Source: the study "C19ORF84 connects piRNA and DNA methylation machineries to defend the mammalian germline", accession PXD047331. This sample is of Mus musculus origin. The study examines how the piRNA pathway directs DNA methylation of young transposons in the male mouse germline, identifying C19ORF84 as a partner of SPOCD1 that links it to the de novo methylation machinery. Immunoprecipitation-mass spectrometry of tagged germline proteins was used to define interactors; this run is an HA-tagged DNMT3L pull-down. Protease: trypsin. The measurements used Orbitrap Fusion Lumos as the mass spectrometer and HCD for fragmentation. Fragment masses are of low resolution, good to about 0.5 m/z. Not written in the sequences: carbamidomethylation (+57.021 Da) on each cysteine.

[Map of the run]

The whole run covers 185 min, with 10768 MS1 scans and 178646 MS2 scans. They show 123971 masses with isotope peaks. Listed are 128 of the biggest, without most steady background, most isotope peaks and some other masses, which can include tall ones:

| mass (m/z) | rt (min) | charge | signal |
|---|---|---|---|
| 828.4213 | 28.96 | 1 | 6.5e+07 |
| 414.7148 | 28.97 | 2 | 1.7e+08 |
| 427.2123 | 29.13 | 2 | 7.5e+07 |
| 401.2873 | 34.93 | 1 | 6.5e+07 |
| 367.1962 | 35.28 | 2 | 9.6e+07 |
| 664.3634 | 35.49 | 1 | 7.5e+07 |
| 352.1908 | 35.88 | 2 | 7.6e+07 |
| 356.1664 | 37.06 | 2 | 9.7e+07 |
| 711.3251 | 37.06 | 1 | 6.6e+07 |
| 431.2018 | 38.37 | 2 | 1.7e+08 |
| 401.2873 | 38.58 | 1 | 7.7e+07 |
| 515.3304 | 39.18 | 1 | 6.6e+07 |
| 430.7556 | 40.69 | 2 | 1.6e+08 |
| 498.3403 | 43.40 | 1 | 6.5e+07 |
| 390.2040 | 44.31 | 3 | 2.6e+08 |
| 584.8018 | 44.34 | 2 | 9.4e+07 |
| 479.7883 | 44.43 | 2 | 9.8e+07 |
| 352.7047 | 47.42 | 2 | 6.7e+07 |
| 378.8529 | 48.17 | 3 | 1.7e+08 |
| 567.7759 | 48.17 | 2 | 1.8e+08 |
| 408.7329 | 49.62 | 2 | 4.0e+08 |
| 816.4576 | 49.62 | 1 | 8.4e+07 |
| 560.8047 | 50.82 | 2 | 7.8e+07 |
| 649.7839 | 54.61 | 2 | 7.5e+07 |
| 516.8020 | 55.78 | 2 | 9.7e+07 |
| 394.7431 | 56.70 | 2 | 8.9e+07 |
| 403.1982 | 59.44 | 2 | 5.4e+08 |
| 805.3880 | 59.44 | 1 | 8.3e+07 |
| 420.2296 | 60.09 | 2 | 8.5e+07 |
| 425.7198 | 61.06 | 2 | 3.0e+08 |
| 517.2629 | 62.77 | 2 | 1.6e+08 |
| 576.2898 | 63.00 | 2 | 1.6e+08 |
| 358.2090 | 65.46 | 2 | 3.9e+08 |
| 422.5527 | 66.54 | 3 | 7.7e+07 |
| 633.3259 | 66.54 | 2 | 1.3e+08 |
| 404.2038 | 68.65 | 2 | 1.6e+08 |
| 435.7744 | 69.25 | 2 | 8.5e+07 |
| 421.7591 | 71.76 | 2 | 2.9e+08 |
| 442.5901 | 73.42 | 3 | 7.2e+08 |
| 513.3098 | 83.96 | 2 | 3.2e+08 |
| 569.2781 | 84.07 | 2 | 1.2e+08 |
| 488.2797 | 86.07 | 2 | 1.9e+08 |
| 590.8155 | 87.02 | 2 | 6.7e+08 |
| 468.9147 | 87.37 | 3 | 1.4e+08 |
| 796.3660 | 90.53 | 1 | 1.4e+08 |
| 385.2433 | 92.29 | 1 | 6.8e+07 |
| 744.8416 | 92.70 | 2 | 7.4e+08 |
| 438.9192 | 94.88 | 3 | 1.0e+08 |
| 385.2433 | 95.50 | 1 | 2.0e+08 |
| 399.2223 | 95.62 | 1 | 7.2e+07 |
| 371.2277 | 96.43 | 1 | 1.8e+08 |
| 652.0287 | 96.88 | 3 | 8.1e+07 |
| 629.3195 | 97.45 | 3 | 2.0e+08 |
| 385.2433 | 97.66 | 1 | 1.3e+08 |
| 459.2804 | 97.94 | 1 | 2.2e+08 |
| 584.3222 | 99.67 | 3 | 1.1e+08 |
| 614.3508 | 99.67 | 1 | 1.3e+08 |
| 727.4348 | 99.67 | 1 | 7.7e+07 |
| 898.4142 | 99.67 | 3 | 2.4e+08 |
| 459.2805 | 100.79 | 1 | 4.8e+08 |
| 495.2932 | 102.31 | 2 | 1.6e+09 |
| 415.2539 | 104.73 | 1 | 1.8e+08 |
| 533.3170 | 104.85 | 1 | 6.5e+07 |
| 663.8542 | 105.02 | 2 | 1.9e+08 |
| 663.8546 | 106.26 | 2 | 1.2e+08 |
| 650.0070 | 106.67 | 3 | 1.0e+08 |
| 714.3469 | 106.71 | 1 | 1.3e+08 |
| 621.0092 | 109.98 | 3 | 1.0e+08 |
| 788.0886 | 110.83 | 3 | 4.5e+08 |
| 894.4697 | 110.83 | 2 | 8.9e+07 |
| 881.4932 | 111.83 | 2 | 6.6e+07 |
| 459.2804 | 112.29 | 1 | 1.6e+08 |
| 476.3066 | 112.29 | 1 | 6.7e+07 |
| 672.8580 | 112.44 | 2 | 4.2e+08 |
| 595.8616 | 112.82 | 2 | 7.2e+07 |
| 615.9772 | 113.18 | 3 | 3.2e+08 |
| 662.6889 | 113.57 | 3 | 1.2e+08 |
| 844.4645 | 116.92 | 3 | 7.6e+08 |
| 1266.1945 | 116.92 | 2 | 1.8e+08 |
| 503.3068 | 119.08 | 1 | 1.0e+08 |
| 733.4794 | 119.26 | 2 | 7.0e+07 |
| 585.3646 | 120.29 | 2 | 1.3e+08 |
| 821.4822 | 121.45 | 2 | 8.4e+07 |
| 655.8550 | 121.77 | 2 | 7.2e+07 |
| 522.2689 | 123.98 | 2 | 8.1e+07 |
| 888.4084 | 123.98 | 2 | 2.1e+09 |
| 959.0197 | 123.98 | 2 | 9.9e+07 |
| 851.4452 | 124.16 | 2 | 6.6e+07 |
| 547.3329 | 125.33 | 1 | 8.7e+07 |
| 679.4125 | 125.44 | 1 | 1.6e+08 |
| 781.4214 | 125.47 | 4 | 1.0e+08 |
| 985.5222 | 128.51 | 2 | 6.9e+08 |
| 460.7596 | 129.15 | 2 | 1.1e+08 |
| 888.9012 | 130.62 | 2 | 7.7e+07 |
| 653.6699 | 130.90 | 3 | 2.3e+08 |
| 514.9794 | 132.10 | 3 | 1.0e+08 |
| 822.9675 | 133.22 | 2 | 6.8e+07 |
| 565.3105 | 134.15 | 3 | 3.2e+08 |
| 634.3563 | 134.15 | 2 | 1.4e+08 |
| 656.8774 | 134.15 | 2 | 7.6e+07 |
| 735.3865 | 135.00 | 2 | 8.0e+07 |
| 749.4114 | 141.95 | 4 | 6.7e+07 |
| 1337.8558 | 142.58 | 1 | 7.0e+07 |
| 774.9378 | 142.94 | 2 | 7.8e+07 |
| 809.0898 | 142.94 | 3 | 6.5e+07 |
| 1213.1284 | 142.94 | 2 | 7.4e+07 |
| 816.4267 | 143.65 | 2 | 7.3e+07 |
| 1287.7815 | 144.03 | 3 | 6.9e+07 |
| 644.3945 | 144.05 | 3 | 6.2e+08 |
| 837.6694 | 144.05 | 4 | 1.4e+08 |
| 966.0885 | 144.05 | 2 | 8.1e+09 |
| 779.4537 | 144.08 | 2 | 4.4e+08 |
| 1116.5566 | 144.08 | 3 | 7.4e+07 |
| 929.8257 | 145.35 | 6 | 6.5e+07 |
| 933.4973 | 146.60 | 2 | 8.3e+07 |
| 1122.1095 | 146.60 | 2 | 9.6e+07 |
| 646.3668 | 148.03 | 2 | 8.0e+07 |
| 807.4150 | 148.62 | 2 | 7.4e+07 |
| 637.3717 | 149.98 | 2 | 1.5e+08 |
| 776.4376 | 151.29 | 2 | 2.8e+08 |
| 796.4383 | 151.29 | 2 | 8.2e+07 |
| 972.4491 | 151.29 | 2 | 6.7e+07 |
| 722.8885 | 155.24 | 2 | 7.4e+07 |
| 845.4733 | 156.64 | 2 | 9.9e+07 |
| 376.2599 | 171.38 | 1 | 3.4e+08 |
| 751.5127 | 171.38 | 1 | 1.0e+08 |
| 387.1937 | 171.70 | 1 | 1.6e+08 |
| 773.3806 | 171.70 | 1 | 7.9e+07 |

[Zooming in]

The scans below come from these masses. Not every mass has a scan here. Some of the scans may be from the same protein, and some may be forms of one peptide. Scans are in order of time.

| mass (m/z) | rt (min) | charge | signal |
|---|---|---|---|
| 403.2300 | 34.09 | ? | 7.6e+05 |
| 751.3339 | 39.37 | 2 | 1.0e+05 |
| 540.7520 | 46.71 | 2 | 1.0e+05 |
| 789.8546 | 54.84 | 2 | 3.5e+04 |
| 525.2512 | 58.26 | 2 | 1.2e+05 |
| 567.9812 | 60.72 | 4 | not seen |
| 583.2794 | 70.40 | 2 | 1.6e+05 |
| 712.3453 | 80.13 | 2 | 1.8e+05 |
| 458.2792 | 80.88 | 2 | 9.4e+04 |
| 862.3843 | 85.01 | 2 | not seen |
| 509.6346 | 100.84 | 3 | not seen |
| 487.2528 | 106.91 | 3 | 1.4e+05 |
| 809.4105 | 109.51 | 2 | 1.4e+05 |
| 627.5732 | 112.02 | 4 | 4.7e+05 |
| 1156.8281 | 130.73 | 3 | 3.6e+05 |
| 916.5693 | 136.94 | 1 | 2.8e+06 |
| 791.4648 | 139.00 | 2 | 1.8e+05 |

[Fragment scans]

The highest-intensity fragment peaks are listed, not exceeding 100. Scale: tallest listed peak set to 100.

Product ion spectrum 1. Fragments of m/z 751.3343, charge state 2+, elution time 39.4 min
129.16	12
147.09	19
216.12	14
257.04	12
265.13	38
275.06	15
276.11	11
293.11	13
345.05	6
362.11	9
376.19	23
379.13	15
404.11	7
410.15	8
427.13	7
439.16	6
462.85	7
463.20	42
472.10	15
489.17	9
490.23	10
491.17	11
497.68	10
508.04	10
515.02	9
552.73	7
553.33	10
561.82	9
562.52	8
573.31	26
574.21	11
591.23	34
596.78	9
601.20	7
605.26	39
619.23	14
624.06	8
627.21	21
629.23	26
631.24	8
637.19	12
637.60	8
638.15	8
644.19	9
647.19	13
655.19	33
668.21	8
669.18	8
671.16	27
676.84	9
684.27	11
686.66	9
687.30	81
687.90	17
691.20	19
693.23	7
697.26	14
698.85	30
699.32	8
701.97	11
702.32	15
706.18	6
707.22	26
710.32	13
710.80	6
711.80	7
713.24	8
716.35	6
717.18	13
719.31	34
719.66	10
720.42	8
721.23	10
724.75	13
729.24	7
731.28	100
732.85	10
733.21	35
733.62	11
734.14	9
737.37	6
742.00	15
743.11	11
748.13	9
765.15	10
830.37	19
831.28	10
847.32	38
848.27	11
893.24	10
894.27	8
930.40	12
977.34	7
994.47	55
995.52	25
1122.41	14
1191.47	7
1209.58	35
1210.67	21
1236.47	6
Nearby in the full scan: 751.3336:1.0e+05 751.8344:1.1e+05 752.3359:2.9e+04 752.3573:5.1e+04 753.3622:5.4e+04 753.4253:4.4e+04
Annotated peaks: 147.09 y1+; 257.04 y2-H2O+; 265.13 a2+; 275.06 b2-H2O+ or y2+; 293.11 b2+; 362.11 b3-H2O+; 376.19 y3+; 463.20 y4+; 490.23 b4-H2O+; 491.17 b4-NH3+; 497.68 y8++; 508.04 b4+; 552.73 y9-H2O++; 561.82 y9++; 591.23 y5+; 605.26 y10++; 627.21 a5+; 637.19 b5-H2O+; 655.19 b5+; 687.30 y11++; 702.32 y6-NH3+; 719.31 y6+; 765.15 b6-H2O+; 830.37 y7-NH3+; 831.28 y7-NH3+ M+1; 847.32 y7+; 848.27 y7+ M+1; 893.24 b7-H2O+; 977.34 y8-NH3+; 994.47 y8+; 995.52 y8+ M+1; 1122.41 y9+; 1191.47 y10-H2O+; 1209.58 y10+; 1210.67 y10+ M+1
Match: EYSQM(+15.99)QQQSTQK
Certainty: almost certain
Source protein: PHD finger protein 10 (Phf10, Q9D8M7)

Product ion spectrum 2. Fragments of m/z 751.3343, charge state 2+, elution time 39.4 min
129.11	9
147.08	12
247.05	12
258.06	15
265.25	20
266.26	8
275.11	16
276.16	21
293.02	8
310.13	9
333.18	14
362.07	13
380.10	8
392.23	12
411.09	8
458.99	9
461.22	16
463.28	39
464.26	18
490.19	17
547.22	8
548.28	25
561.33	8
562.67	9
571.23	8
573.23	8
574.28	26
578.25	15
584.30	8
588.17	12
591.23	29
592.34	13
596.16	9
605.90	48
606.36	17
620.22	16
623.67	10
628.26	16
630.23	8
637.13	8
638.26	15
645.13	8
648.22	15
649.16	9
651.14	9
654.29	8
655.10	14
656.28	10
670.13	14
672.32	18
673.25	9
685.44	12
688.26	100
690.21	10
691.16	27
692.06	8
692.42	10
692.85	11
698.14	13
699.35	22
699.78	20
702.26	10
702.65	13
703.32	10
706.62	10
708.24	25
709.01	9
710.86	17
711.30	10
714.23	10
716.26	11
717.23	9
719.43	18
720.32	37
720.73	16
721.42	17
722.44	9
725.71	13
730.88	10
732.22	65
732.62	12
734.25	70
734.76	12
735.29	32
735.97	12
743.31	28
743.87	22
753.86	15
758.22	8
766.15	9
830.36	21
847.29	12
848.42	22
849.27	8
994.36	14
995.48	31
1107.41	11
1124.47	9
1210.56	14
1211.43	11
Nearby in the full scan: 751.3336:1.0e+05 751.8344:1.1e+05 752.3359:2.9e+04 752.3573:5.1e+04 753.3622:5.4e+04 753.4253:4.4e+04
The same precursor as scan 1 and at about the same time. Shared peaks include scan 1's b2+, b5+, y1+, y4+, y5+, y6+, y7+ and y8+.
Annotated peaks: 129.11 y1-H2O+; 147.08 y1+; 265.25 a2+; 275.11 y2+ or b2-H2O+; 293.02 b2+; 362.07 b3-H2O+; 380.10 b3+; 463.28 y4+; 490.19 b4-H2O+; 573.23 y5-H2O+; 574.28 y5-NH3+; 591.23 y5+; 592.34 y5+ M+1; 637.13 b5-H2O+; 638.26 b5-NH3+; 655.10 b5+; 719.43 y6+; 847.29 y7+; 994.36 y8+; 1210.56 b10-NH3+; 1211.43 b10-NH3+ M+1
Match: EYSQM(+15.99)QQQSTQK
Certainty: almost certain
Source protein: PHD finger protein 10 (Phf10, Q9D8M7)

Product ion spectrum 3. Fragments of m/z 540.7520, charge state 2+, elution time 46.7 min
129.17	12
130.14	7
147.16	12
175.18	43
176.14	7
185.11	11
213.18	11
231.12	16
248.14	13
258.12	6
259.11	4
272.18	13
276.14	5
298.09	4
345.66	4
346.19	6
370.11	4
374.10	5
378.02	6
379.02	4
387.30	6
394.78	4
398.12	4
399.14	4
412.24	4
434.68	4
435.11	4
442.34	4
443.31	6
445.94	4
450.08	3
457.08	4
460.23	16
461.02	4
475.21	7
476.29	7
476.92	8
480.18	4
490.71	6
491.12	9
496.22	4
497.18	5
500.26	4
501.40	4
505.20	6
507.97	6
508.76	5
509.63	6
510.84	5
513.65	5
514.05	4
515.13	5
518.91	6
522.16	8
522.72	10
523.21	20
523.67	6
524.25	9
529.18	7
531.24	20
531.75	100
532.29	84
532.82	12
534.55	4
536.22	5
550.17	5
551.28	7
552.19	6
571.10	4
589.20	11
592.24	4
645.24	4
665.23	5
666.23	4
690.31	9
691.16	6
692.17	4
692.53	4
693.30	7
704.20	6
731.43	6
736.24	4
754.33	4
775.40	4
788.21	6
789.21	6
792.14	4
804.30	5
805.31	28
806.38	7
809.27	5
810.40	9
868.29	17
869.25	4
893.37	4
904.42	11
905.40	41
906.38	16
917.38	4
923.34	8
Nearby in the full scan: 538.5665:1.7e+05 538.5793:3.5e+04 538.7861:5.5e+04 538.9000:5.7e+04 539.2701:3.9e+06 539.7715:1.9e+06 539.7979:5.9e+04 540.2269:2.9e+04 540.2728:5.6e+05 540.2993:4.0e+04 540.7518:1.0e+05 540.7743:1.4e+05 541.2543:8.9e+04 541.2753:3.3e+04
Annotated peaks: 129.17 y1-H2O+; 147.16 y1+; 231.12 y4++; 248.14 a2+; 276.14 b2+; 346.19 y3+; 374.10 b3-NH3+; 460.23 y4+; 475.21 b4-NH3+; 531.75 p-H2O++; 589.20 y5+; 690.31 y6+; 805.31 y7+; 917.38 b8-NH3+
Match: QFDTENAQK
Certainty: almost certain
Source protein: Schlafen family member 9 (Slfn9, B1ARD6)

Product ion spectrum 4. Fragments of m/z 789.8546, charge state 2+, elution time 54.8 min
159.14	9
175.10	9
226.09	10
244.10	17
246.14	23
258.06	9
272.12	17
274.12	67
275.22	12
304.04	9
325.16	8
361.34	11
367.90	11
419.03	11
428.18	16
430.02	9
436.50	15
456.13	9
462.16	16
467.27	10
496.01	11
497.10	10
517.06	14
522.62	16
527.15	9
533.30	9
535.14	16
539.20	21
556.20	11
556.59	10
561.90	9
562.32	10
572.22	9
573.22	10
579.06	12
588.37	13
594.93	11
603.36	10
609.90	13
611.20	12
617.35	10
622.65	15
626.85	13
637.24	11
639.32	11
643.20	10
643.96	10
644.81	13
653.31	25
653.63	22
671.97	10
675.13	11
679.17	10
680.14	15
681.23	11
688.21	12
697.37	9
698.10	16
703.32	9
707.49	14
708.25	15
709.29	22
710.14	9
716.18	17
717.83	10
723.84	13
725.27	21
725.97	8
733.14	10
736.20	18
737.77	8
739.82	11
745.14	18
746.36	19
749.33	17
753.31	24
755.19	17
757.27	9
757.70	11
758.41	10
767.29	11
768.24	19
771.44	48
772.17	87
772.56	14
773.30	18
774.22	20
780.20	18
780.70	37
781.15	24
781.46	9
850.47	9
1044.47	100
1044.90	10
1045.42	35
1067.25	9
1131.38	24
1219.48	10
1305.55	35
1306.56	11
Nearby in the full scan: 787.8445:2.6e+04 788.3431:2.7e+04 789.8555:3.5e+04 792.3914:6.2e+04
Annotated peaks: 159.14 imm(W); 175.10 y1+; 246.14 a2+; 272.12 y2+; 274.12 b2+; 430.02 b4-H2O+; 517.06 b5-H2O+; 535.14 b5+; 588.37 y5+; 609.90 y11++; 703.32 y6+; 780.70 p-H2O++; 1044.47 y9+; 1131.38 y10+; 1305.55 y12+; 1306.56 y12+ M+1
Match: SWSSSPEDDSTKPR
Certainty: almost certain
Source protein: Schlafen family member 9 (Slfn9, B1ARD6)

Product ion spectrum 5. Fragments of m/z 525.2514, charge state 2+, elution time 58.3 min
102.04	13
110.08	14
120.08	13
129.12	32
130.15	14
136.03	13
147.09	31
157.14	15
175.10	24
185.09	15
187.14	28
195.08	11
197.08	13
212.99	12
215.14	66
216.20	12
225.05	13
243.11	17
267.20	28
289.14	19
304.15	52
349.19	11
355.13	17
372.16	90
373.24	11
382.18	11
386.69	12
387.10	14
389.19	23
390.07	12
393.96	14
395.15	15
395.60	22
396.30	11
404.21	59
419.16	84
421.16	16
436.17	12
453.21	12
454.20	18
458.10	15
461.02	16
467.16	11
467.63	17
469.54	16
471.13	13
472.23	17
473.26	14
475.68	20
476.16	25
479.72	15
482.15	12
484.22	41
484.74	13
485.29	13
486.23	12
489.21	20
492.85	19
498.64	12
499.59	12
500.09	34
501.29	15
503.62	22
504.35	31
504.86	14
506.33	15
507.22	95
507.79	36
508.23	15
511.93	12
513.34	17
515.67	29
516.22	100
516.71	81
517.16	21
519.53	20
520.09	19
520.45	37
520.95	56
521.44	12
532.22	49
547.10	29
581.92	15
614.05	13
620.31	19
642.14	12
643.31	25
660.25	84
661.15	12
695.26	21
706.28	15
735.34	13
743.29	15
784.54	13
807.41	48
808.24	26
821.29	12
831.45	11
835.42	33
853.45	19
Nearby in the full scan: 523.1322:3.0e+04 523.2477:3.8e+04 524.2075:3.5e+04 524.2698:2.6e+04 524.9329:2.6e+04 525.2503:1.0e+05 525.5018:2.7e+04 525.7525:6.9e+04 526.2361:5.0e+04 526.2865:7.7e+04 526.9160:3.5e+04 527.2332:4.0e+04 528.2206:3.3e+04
Annotated peaks: 102.04 a1+; 175.10 y1+; 215.14 a2+; 225.05 b2-H2O+; 243.11 b2+; 304.15 y2+; 372.16 b3-H2O+; 373.24 b3-H2O+ M+1; 404.21 y6++; 419.16 y3+; 516.22 p-H2O++; 532.22 y4+; 643.31 y5-NH3+; 660.25 y5+; 661.15 y5+ M+1; 807.41 y6+; 808.24 y6+ M+1
Match: EIM(+15.99)QIDER
Certainty: almost certain
Source protein: Pre-mRNA-splicing factor SLU7 (Slu7, Q8BHJ9)

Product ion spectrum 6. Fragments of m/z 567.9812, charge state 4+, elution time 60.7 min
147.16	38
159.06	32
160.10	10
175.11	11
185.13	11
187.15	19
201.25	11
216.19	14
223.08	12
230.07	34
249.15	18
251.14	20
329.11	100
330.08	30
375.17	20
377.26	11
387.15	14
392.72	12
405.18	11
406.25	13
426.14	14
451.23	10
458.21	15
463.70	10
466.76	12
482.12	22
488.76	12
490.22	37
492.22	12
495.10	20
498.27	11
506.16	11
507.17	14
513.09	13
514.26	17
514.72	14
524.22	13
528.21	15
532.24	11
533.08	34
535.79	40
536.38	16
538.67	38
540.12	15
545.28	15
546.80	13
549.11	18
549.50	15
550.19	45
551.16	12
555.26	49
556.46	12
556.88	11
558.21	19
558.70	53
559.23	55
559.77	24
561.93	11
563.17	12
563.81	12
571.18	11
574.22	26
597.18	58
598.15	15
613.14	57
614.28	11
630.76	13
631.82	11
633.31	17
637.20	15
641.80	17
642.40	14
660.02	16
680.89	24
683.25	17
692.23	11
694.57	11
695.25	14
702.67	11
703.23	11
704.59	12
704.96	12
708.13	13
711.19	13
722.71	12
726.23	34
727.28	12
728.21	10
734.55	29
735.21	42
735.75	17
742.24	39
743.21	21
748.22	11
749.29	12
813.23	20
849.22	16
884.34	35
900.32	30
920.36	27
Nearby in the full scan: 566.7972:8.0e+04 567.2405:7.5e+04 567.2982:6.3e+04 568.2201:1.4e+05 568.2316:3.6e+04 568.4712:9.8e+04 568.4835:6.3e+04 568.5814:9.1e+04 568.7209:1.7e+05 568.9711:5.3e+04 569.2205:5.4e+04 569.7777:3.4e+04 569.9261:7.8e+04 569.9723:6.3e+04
Annotated peaks: 159.06 b2+; 175.11 y1+; 375.17 y3+; 490.22 y4+; 561.93 y9++; 574.22 b10++; 637.20 y5+; 641.80 y10++; 735.21 y12++
Match: ASHM(+15.99)NDESVCHSNM(+15.99)FDSIR
Certainty: highly likely
Source protein: Schlafen family member 9 (Slfn9, B1ARD6)

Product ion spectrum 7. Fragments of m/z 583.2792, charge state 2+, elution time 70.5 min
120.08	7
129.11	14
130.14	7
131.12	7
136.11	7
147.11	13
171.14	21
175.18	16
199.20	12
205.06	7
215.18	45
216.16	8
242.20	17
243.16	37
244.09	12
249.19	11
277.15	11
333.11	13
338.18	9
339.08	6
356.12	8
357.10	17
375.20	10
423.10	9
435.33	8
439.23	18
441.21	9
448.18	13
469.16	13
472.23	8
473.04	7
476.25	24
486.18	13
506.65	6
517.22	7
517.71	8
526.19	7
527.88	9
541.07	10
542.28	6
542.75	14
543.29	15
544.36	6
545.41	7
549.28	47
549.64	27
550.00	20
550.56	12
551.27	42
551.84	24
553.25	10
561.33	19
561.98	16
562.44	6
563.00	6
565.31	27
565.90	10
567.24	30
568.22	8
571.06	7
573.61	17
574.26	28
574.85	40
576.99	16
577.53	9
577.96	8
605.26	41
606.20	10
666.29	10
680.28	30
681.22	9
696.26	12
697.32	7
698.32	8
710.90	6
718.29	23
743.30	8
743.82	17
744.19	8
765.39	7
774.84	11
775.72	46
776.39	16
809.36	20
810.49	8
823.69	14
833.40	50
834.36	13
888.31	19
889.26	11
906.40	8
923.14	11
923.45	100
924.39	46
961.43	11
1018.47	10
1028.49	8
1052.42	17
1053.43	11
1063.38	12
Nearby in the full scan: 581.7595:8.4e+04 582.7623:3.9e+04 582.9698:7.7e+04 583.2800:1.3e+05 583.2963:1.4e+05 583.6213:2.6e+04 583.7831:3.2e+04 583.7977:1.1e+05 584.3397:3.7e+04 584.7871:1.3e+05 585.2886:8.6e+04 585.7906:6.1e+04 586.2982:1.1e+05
Annotated peaks: 120.08 a1+; 175.18 y1+; 205.06 b2+; 333.11 b3+; 375.20 y3+; 448.18 b4+; 472.23 y8-H2O++; 476.25 y4+; 561.33 b5+; 574.26 p-H2O++; 605.26 y5+; 606.20 y5+ M+1; 718.29 y6+; 833.40 y7+; 834.36 y7+ M+1; 961.43 y8+; 1018.47 y9+
Match: M(+15.99)GQDLETSLR
Certainty: almost certain
Source protein: Schlafen family member 9 (Slfn9, B1ARD6)

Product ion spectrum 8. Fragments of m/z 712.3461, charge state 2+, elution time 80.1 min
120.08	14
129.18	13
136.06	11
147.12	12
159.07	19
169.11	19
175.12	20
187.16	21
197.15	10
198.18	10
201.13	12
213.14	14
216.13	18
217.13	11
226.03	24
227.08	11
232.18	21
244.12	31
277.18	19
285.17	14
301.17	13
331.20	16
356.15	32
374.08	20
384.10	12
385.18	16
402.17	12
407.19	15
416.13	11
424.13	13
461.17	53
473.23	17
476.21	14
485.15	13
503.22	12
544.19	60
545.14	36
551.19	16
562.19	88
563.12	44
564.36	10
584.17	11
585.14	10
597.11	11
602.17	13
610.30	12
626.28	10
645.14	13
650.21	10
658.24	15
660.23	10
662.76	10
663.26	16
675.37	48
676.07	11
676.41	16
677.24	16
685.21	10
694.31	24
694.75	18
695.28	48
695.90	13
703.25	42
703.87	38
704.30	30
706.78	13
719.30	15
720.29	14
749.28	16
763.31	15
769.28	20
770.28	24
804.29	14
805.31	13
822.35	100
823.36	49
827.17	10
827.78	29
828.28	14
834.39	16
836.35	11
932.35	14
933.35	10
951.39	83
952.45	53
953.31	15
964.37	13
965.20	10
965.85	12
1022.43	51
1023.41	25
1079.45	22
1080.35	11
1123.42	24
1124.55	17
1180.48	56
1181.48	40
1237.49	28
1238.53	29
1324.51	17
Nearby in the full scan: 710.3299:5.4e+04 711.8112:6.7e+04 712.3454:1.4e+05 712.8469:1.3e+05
Annotated peaks: 120.08 imm(F); 159.07 a2+; 169.11 b2-H2O+; 175.12 y1+; 187.16 b2+; 216.13 a3+; 226.03 b3-H2O+; 244.12 b3+; 301.17 b4+; 374.08 a5+; 384.10 b5-H2O+; 402.17 b5+; 461.17 y4+; 473.23 b6+; 476.21 y8++; 544.19 y5-H2O+; 562.19 y5+; 584.17 b7-H2O+; 602.17 b7+; 658.24 y6-NH3+; 662.76 y13++; 675.37 y6+; 703.25 p-H2O++; 749.28 b8+; 822.35 y7+; 823.36 y7+ M+1; 951.39 y8+; 952.45 y8+ M+1; 1022.43 y9+; 1023.41 y9+ M+1; 1123.42 y10+; 1124.55 y10+ M+1; 1180.48 y11+; 1181.48 y11+ M+1; 1237.49 y12+; 1324.51 y13+
Match: VSGGTAEFITGNDR
Certainty: almost certain
Source protein: von Willebrand factor A domain-containing protein 5A (AW551984, Q8BGF0)

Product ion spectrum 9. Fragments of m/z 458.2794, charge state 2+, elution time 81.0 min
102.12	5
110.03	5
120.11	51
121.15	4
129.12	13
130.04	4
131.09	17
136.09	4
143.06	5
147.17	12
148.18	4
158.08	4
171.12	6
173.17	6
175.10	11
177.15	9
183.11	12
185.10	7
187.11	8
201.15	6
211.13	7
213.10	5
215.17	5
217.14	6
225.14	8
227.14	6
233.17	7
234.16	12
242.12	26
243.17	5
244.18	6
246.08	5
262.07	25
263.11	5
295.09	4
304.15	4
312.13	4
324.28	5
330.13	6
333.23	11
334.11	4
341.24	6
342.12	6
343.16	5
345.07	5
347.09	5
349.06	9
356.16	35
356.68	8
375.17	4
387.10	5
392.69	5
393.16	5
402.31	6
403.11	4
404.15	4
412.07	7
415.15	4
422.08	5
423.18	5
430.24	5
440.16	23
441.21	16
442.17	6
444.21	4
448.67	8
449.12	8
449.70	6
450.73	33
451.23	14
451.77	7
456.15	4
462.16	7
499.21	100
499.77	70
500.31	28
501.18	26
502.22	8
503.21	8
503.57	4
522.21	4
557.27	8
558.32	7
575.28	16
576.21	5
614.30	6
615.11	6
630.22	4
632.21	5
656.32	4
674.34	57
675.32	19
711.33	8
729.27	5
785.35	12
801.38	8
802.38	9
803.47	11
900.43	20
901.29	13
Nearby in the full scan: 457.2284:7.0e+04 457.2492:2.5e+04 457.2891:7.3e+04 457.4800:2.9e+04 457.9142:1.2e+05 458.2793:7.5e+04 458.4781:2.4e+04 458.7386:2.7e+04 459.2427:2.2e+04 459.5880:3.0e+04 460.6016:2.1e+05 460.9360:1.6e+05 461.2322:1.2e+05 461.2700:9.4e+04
Annotated peaks: 129.12 y1-H2O+; 147.17 y1+; 217.14 y2-NH3+; 225.14 b2-NH3+; 234.16 y2+; 242.12 b2+; 341.24 b3+; 349.06 y3+; 444.21 y4-H2O+; 449.12 p-H2O++; 462.16 y4+; 557.27 y5-H2O+; 575.28 y5+; 576.21 y5+ M+1; 674.34 y6+; 675.32 y6+ M+1; 802.38 y7+
Match: LQVLIDSK
Certainty: almost certain
Source protein: U3 small nucleolar RNA-associated protein 6 homolog (Utp6, Q8VCY6)

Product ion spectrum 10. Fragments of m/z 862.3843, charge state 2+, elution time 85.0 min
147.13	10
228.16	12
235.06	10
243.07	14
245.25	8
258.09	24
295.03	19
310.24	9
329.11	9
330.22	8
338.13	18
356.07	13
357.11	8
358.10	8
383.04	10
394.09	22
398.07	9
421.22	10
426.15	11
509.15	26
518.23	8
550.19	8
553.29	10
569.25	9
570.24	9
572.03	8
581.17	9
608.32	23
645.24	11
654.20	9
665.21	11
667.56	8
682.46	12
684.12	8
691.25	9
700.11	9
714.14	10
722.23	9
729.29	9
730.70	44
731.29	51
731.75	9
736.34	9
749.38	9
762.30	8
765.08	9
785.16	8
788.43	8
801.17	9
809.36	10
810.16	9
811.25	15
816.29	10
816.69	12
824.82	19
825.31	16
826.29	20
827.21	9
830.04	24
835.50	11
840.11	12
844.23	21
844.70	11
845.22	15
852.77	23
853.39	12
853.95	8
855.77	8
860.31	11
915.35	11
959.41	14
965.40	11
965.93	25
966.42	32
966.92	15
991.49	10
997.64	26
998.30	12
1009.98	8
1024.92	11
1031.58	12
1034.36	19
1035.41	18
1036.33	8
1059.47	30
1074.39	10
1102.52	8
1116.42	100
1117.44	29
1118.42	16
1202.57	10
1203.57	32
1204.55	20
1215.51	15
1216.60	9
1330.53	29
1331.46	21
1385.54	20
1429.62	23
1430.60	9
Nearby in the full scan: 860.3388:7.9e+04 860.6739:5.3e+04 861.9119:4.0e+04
Annotated peaks: 245.25 y2-NH3+; 295.03 b2+; 394.09 b3+; 509.15 b4+; 608.32 b5+ or y12++; 665.21 b6+; 691.25 y6+; 853.39 p-H2O++; 1059.47 y10+; 1102.52 b11-H2O+; 1116.42 y11+; 1117.44 y11+ M+1; 1215.51 y12+; 1216.60 y12+ M+1; 1330.53 y13+; 1429.62 y14+; 1430.60 y14+ M+1
Match: M(+15.99)M(+15.99)VDVGPEAASNDLSR
Certainty: almost certain
Source protein: Schlafen family member 9 (Slfn9, B1ARD6)

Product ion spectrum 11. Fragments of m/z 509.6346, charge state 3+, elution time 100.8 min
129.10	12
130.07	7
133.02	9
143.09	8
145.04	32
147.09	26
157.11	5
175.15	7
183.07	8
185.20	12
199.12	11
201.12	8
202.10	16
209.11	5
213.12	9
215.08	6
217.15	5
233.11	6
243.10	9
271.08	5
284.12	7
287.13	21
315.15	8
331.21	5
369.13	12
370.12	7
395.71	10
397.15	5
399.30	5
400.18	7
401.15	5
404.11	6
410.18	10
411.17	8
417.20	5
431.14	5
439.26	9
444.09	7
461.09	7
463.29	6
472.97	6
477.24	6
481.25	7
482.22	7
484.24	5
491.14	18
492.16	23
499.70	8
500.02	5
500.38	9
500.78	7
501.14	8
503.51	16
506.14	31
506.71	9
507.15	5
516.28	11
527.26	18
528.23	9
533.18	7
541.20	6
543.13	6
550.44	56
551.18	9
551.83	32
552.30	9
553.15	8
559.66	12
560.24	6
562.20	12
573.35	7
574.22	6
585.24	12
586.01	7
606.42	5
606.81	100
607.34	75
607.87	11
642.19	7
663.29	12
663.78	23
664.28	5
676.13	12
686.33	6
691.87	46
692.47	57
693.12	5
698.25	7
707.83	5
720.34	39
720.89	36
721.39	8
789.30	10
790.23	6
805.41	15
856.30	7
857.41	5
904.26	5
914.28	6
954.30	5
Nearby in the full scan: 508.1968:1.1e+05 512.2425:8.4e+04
Annotated peaks: 129.10 y1-H2O+; 145.04 b2+; 147.09 y1+; 202.10 b3+; 243.10 y2-NH3+; 287.13 a4+; 315.15 b4+; 331.21 y3+; 410.18 b5-H2O+; 499.70 y9++; 527.26 y5+; 550.44 y10++; 606.81 y11++; 663.78 y12++; 691.87 y13++; 720.34 y14++
Match: SGGLLTSIRDPVALK
Certainty: almost certain
Source protein: von Willebrand factor A domain-containing protein 5A (AW551984, Q8BGF0)

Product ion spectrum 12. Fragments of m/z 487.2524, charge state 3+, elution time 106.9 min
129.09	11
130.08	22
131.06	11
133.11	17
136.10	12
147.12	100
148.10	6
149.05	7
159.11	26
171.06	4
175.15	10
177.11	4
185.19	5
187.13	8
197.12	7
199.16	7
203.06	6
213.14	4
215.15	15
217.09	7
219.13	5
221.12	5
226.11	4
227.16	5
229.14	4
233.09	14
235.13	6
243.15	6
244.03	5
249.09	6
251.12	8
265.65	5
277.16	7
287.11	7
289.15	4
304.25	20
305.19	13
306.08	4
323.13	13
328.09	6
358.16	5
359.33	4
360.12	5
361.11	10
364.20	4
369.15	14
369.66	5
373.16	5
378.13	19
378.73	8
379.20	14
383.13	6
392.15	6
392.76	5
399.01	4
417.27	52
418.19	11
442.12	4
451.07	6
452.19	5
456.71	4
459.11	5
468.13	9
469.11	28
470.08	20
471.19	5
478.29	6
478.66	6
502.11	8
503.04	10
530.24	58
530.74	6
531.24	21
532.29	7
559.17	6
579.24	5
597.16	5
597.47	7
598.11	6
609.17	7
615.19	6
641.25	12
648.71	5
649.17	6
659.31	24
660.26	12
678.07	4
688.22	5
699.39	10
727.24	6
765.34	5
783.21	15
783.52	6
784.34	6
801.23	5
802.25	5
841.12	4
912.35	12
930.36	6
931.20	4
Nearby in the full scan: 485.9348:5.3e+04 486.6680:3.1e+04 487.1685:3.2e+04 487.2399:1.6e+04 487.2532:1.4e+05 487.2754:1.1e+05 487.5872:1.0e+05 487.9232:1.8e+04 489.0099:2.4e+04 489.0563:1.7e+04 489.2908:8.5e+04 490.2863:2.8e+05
Annotated peaks: 159.11 imm(W); 175.15 y1+; 215.15 a2+; 243.15 b2+; 304.25 y2+; 417.27 y3+; 418.19 y3+ M+1; 468.13 b4-H2O+; 530.24 y4+; 615.19 b5+; 659.31 y5+; 660.26 y5+ M+1; 912.35 b7-H2O+; 930.36 b7+
Match: ELKDEWELLER
Certainty: almost certain
Source protein: von Willebrand factor A domain-containing protein 5A (AW551984, Q8BGF0)

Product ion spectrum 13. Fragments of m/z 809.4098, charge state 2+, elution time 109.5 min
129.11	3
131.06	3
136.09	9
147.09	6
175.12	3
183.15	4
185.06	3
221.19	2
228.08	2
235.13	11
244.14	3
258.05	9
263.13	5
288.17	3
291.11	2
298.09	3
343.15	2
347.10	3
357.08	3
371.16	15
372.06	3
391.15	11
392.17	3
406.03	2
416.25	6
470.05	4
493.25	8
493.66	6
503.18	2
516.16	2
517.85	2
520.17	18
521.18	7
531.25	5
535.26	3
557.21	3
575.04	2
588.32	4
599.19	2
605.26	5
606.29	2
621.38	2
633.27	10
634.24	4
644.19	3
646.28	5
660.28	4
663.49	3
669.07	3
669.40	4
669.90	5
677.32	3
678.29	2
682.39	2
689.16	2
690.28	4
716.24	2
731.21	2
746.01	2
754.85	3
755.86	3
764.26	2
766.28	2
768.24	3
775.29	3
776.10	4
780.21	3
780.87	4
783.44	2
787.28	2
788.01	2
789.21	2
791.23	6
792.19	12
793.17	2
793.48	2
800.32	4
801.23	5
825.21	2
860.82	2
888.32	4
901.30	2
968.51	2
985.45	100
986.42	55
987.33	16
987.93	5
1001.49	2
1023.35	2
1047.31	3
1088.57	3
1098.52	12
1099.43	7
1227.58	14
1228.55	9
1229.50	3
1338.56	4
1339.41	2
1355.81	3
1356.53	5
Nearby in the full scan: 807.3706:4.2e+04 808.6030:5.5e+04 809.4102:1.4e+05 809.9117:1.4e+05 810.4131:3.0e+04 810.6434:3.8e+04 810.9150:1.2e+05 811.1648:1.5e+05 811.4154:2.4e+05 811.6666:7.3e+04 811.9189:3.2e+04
Annotated peaks: 175.12 y1+; 235.13 a2+; 263.13 b2+; 288.17 y2+; 391.15 b3+; 392.17 b3+ M+1; 416.25 y4+; 503.18 b4-NH3+; 520.17 b4+; 521.18 b4+ M+1; 531.25 y5+; 633.27 b5+; 634.24 b5+ M+1; 646.28 y6+; 775.29 y7+; 888.32 y8+; 985.45 y9+; 986.42 y9+ M+1; 1098.52 y10+; 1099.43 y10+ M+1; 1227.58 y11+; 1228.55 y11+ M+1; 1338.56 y12-NH3+; 1339.41 y12-NH3+ M+1
Match: YVQELPLEDDGALR
Certainty: almost certain
Source protein: von Willebrand factor A domain-containing protein 5A (AW551984, Q8BGF0)

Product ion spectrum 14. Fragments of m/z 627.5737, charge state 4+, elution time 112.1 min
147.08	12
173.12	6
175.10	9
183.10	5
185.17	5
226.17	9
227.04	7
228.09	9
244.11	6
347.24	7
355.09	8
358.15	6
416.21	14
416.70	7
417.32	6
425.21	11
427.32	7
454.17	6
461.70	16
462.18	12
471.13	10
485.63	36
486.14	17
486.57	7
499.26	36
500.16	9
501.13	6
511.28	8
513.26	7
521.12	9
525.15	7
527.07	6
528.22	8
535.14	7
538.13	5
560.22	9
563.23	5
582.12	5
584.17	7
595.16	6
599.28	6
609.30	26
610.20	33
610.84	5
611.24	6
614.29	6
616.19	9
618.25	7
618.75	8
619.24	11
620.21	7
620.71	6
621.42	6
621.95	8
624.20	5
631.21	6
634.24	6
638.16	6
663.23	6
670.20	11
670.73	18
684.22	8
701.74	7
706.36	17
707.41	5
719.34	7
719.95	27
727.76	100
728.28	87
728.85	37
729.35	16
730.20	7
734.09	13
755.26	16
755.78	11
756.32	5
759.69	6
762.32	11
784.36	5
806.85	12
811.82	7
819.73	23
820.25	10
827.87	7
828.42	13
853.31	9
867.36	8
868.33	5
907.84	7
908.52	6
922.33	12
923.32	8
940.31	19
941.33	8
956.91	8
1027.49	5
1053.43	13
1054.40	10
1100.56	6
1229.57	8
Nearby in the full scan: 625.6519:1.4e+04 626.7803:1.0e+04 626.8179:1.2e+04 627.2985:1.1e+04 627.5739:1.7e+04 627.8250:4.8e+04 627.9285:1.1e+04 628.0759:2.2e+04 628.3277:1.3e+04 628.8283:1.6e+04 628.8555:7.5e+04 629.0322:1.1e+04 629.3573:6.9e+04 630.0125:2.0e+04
Annotated peaks: 147.08 y1+; 471.13 a4+ or b8++; 485.63 y12+++; 499.26 b4+; 500.16 b4+ M+1; 560.22 y4+; 727.76 y12++; 784.36 y13++; 828.42 y14++; 853.31 b7+; 922.33 b8-H2O+; 923.32 b8-H2O+ M+1; 940.31 b8+; 941.33 b8+ M+1; 1053.43 b9+; 1054.40 b9+ M+1; 1100.56 y9+; 1229.57 y10+
Match: IRDNPPCSIPQESLNILHEFK
Certainty: almost certain
Source protein: Schlafen family member 9 (Slfn9, B1ARD6)

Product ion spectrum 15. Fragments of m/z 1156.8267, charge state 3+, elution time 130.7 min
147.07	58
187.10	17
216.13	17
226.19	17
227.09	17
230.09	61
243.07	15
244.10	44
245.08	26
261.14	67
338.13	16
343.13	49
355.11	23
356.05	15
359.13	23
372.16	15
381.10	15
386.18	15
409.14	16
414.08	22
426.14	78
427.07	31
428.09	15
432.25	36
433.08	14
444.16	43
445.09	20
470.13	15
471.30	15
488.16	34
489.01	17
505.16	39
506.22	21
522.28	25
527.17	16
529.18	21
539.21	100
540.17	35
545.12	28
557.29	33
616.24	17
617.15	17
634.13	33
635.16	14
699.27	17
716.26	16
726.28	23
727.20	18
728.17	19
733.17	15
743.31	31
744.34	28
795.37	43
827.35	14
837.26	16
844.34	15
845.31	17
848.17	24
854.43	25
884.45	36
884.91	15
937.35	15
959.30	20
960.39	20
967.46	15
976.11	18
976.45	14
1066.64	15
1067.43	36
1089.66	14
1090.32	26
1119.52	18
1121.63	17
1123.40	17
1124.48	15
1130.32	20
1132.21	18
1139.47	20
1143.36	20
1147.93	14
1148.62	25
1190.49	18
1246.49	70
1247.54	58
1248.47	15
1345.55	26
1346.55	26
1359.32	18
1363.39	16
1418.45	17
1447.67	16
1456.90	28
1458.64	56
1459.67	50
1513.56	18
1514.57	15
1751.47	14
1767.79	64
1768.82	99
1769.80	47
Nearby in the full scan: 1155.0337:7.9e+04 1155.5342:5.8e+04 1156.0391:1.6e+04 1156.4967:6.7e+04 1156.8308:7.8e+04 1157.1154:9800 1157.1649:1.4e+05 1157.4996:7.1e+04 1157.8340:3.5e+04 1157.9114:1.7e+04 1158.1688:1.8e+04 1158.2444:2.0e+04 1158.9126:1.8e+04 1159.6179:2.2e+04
Annotated peaks: 147.07 y1+; 230.09 b2+; 243.07 y2-H2O+; 244.10 y2-NH3+; 261.14 y2+; 343.13 b3+; 372.16 y3-H2O+ or b6++; 426.14 b4-H2O+; 427.07 b4-H2O+ M+1; 444.16 b4+; 488.16 y4-NH3+; 505.16 y4+; 557.29 b5+; 616.24 y5-H2O+; 634.13 y5+; 635.16 y5+ M+1; 716.26 y6-NH3+; 726.28 b6-NH3+; 733.17 y6+; 743.31 b6+; 827.35 b7-NH3+; 844.34 b7+; 848.17 y7+; 959.30 y8-NH3+ or y16++; 976.45 y8+; 1190.49 b21++; 1246.49 b22++
Match: DNLTLWTSDM(+15.99)QGDGEEQNKEALQDVEDENQ picked at isotope +1
Certainty: more likely than not
Could also be: DNLTLWTSDM(+15.99)QGDGEEQN(+0.98)KEALQDVEDENQ (less likely); DNLTLWTSDM(+15.99)QGDGEEQ(+0.98)NKEALQDVEDENQ (less likely)
Source protein: 14-3-3 protein epsilon (Ywhae, P62259)

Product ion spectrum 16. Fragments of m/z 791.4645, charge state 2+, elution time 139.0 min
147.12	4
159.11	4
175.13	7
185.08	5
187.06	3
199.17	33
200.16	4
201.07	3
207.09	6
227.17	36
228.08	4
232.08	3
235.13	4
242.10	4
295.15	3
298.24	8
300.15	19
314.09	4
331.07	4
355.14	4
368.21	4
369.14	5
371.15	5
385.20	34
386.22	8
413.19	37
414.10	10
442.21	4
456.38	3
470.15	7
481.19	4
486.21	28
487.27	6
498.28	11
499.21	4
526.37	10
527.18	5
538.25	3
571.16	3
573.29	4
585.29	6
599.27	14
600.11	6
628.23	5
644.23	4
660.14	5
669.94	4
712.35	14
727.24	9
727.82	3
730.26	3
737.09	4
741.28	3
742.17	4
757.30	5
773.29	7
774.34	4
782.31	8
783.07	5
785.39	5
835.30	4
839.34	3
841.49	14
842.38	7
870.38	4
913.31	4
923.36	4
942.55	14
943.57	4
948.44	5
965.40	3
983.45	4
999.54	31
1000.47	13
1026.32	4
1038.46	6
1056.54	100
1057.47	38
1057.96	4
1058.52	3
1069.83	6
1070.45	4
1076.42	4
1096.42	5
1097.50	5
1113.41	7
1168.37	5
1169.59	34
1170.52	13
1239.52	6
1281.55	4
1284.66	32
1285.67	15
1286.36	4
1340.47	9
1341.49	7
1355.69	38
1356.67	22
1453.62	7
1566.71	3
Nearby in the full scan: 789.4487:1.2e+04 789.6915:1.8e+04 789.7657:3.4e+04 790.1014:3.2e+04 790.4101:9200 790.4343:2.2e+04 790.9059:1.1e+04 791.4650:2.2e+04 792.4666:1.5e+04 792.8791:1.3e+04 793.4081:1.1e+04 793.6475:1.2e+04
Annotated peaks: 175.13 y1+; 199.17 a2+; 227.17 b2+; 298.24 b3+; 368.21 y3-NH3+; 385.20 y3+; 386.22 y3+ M+1; 413.19 b4+; 414.10 b4+ M+1; 486.21 y4+; 487.27 y4+ M+1; 498.28 a5+; 526.37 b5+; 585.29 y11++; 599.27 y5+; 600.11 y5+ M+1; 712.35 y6+; 741.28 b8+; 841.49 y7+; 870.38 b9+; 942.55 y8+; 943.57 y8+ M+1; 965.40 b10-H2O+; 983.45 b10+; 999.54 y9+; 1000.47 y9+ M+1; 1038.46 y10-H2O+; 1056.54 y10+; 1057.47 y10+ M+1; 1169.59 y11+; 1170.52 y11+ M+1; 1284.66 y12+; 1285.67 y12+ M+1; 1355.69 y13+; 1356.67 y13+ M+1
Match: LLADLGGTELLTPLR
Certainty: almost certain
Source protein: von Willebrand factor A domain-containing protein 5A (AW551984, Q8BGF0)

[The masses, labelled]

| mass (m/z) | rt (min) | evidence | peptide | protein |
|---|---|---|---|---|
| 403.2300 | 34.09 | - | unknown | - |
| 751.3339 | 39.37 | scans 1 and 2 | EYSQM(+15.99)QQQSTQK | Phf10 |
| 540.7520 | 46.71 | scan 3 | QFDTENAQK | Slfn9 |
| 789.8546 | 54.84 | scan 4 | SWSSSPEDDSTKPR | Slfn9 |
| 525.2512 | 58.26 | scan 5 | EIM(+15.99)QIDER | Slu7 |
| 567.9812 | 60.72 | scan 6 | ASHM(+15.99)NDESVCHSNM(+15.99)FDSIR | Slfn9 |
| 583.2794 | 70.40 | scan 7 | M(+15.99)GQDLETSLR | Slfn9 |
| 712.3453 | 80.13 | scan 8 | VSGGTAEFITGNDR | von Willebrand factor A domain-containing protein 5A (Q8BGF0) |
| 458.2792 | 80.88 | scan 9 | LQVLIDSK | Utp6 |
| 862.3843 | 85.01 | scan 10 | M(+15.99)M(+15.99)VDVGPEAASNDLSR | Slfn9 |
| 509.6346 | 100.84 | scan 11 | SGGLLTSIRDPVALK | von Willebrand factor A domain-containing protein 5A (Q8BGF0) |
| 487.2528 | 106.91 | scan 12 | ELKDEWELLER | von Willebrand factor A domain-containing protein 5A (Q8BGF0) |
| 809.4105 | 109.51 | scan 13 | YVQELPLEDDGALR | von Willebrand factor A domain-containing protein 5A (Q8BGF0) |
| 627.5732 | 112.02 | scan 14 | IRDNPPCSIPQESLNILHEFK | Slfn9 |
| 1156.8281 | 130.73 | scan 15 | DNLTLWTSDM(+15.99)QGDGEEQNKEALQDVEDENQ picked at isotope +1 (modification uncertain) | Ywhae |
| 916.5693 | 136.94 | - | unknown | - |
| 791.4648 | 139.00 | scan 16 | LLADLGGTELLTPLR | von Willebrand factor A domain-containing protein 5A (Q8BGF0) |

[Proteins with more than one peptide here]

- Scans 3, 4, 6, 7, 10 and 14: 6 peptides of Schlafen family member 9 (Slfn9, B1ARD6). These scans cover residues 74-83, 110-123, 213-221, 348-363, 750-770 and 837-855 of its 910 residues.
- Scans 8, 11, 12, 13 and 16: 5 peptides of von Willebrand factor A domain-containing protein 5A (AW551984, Q8BGF0). These scans cover residues 4-18, 129-142, 360-374, 436-449 and 758-768 of its 804 residues.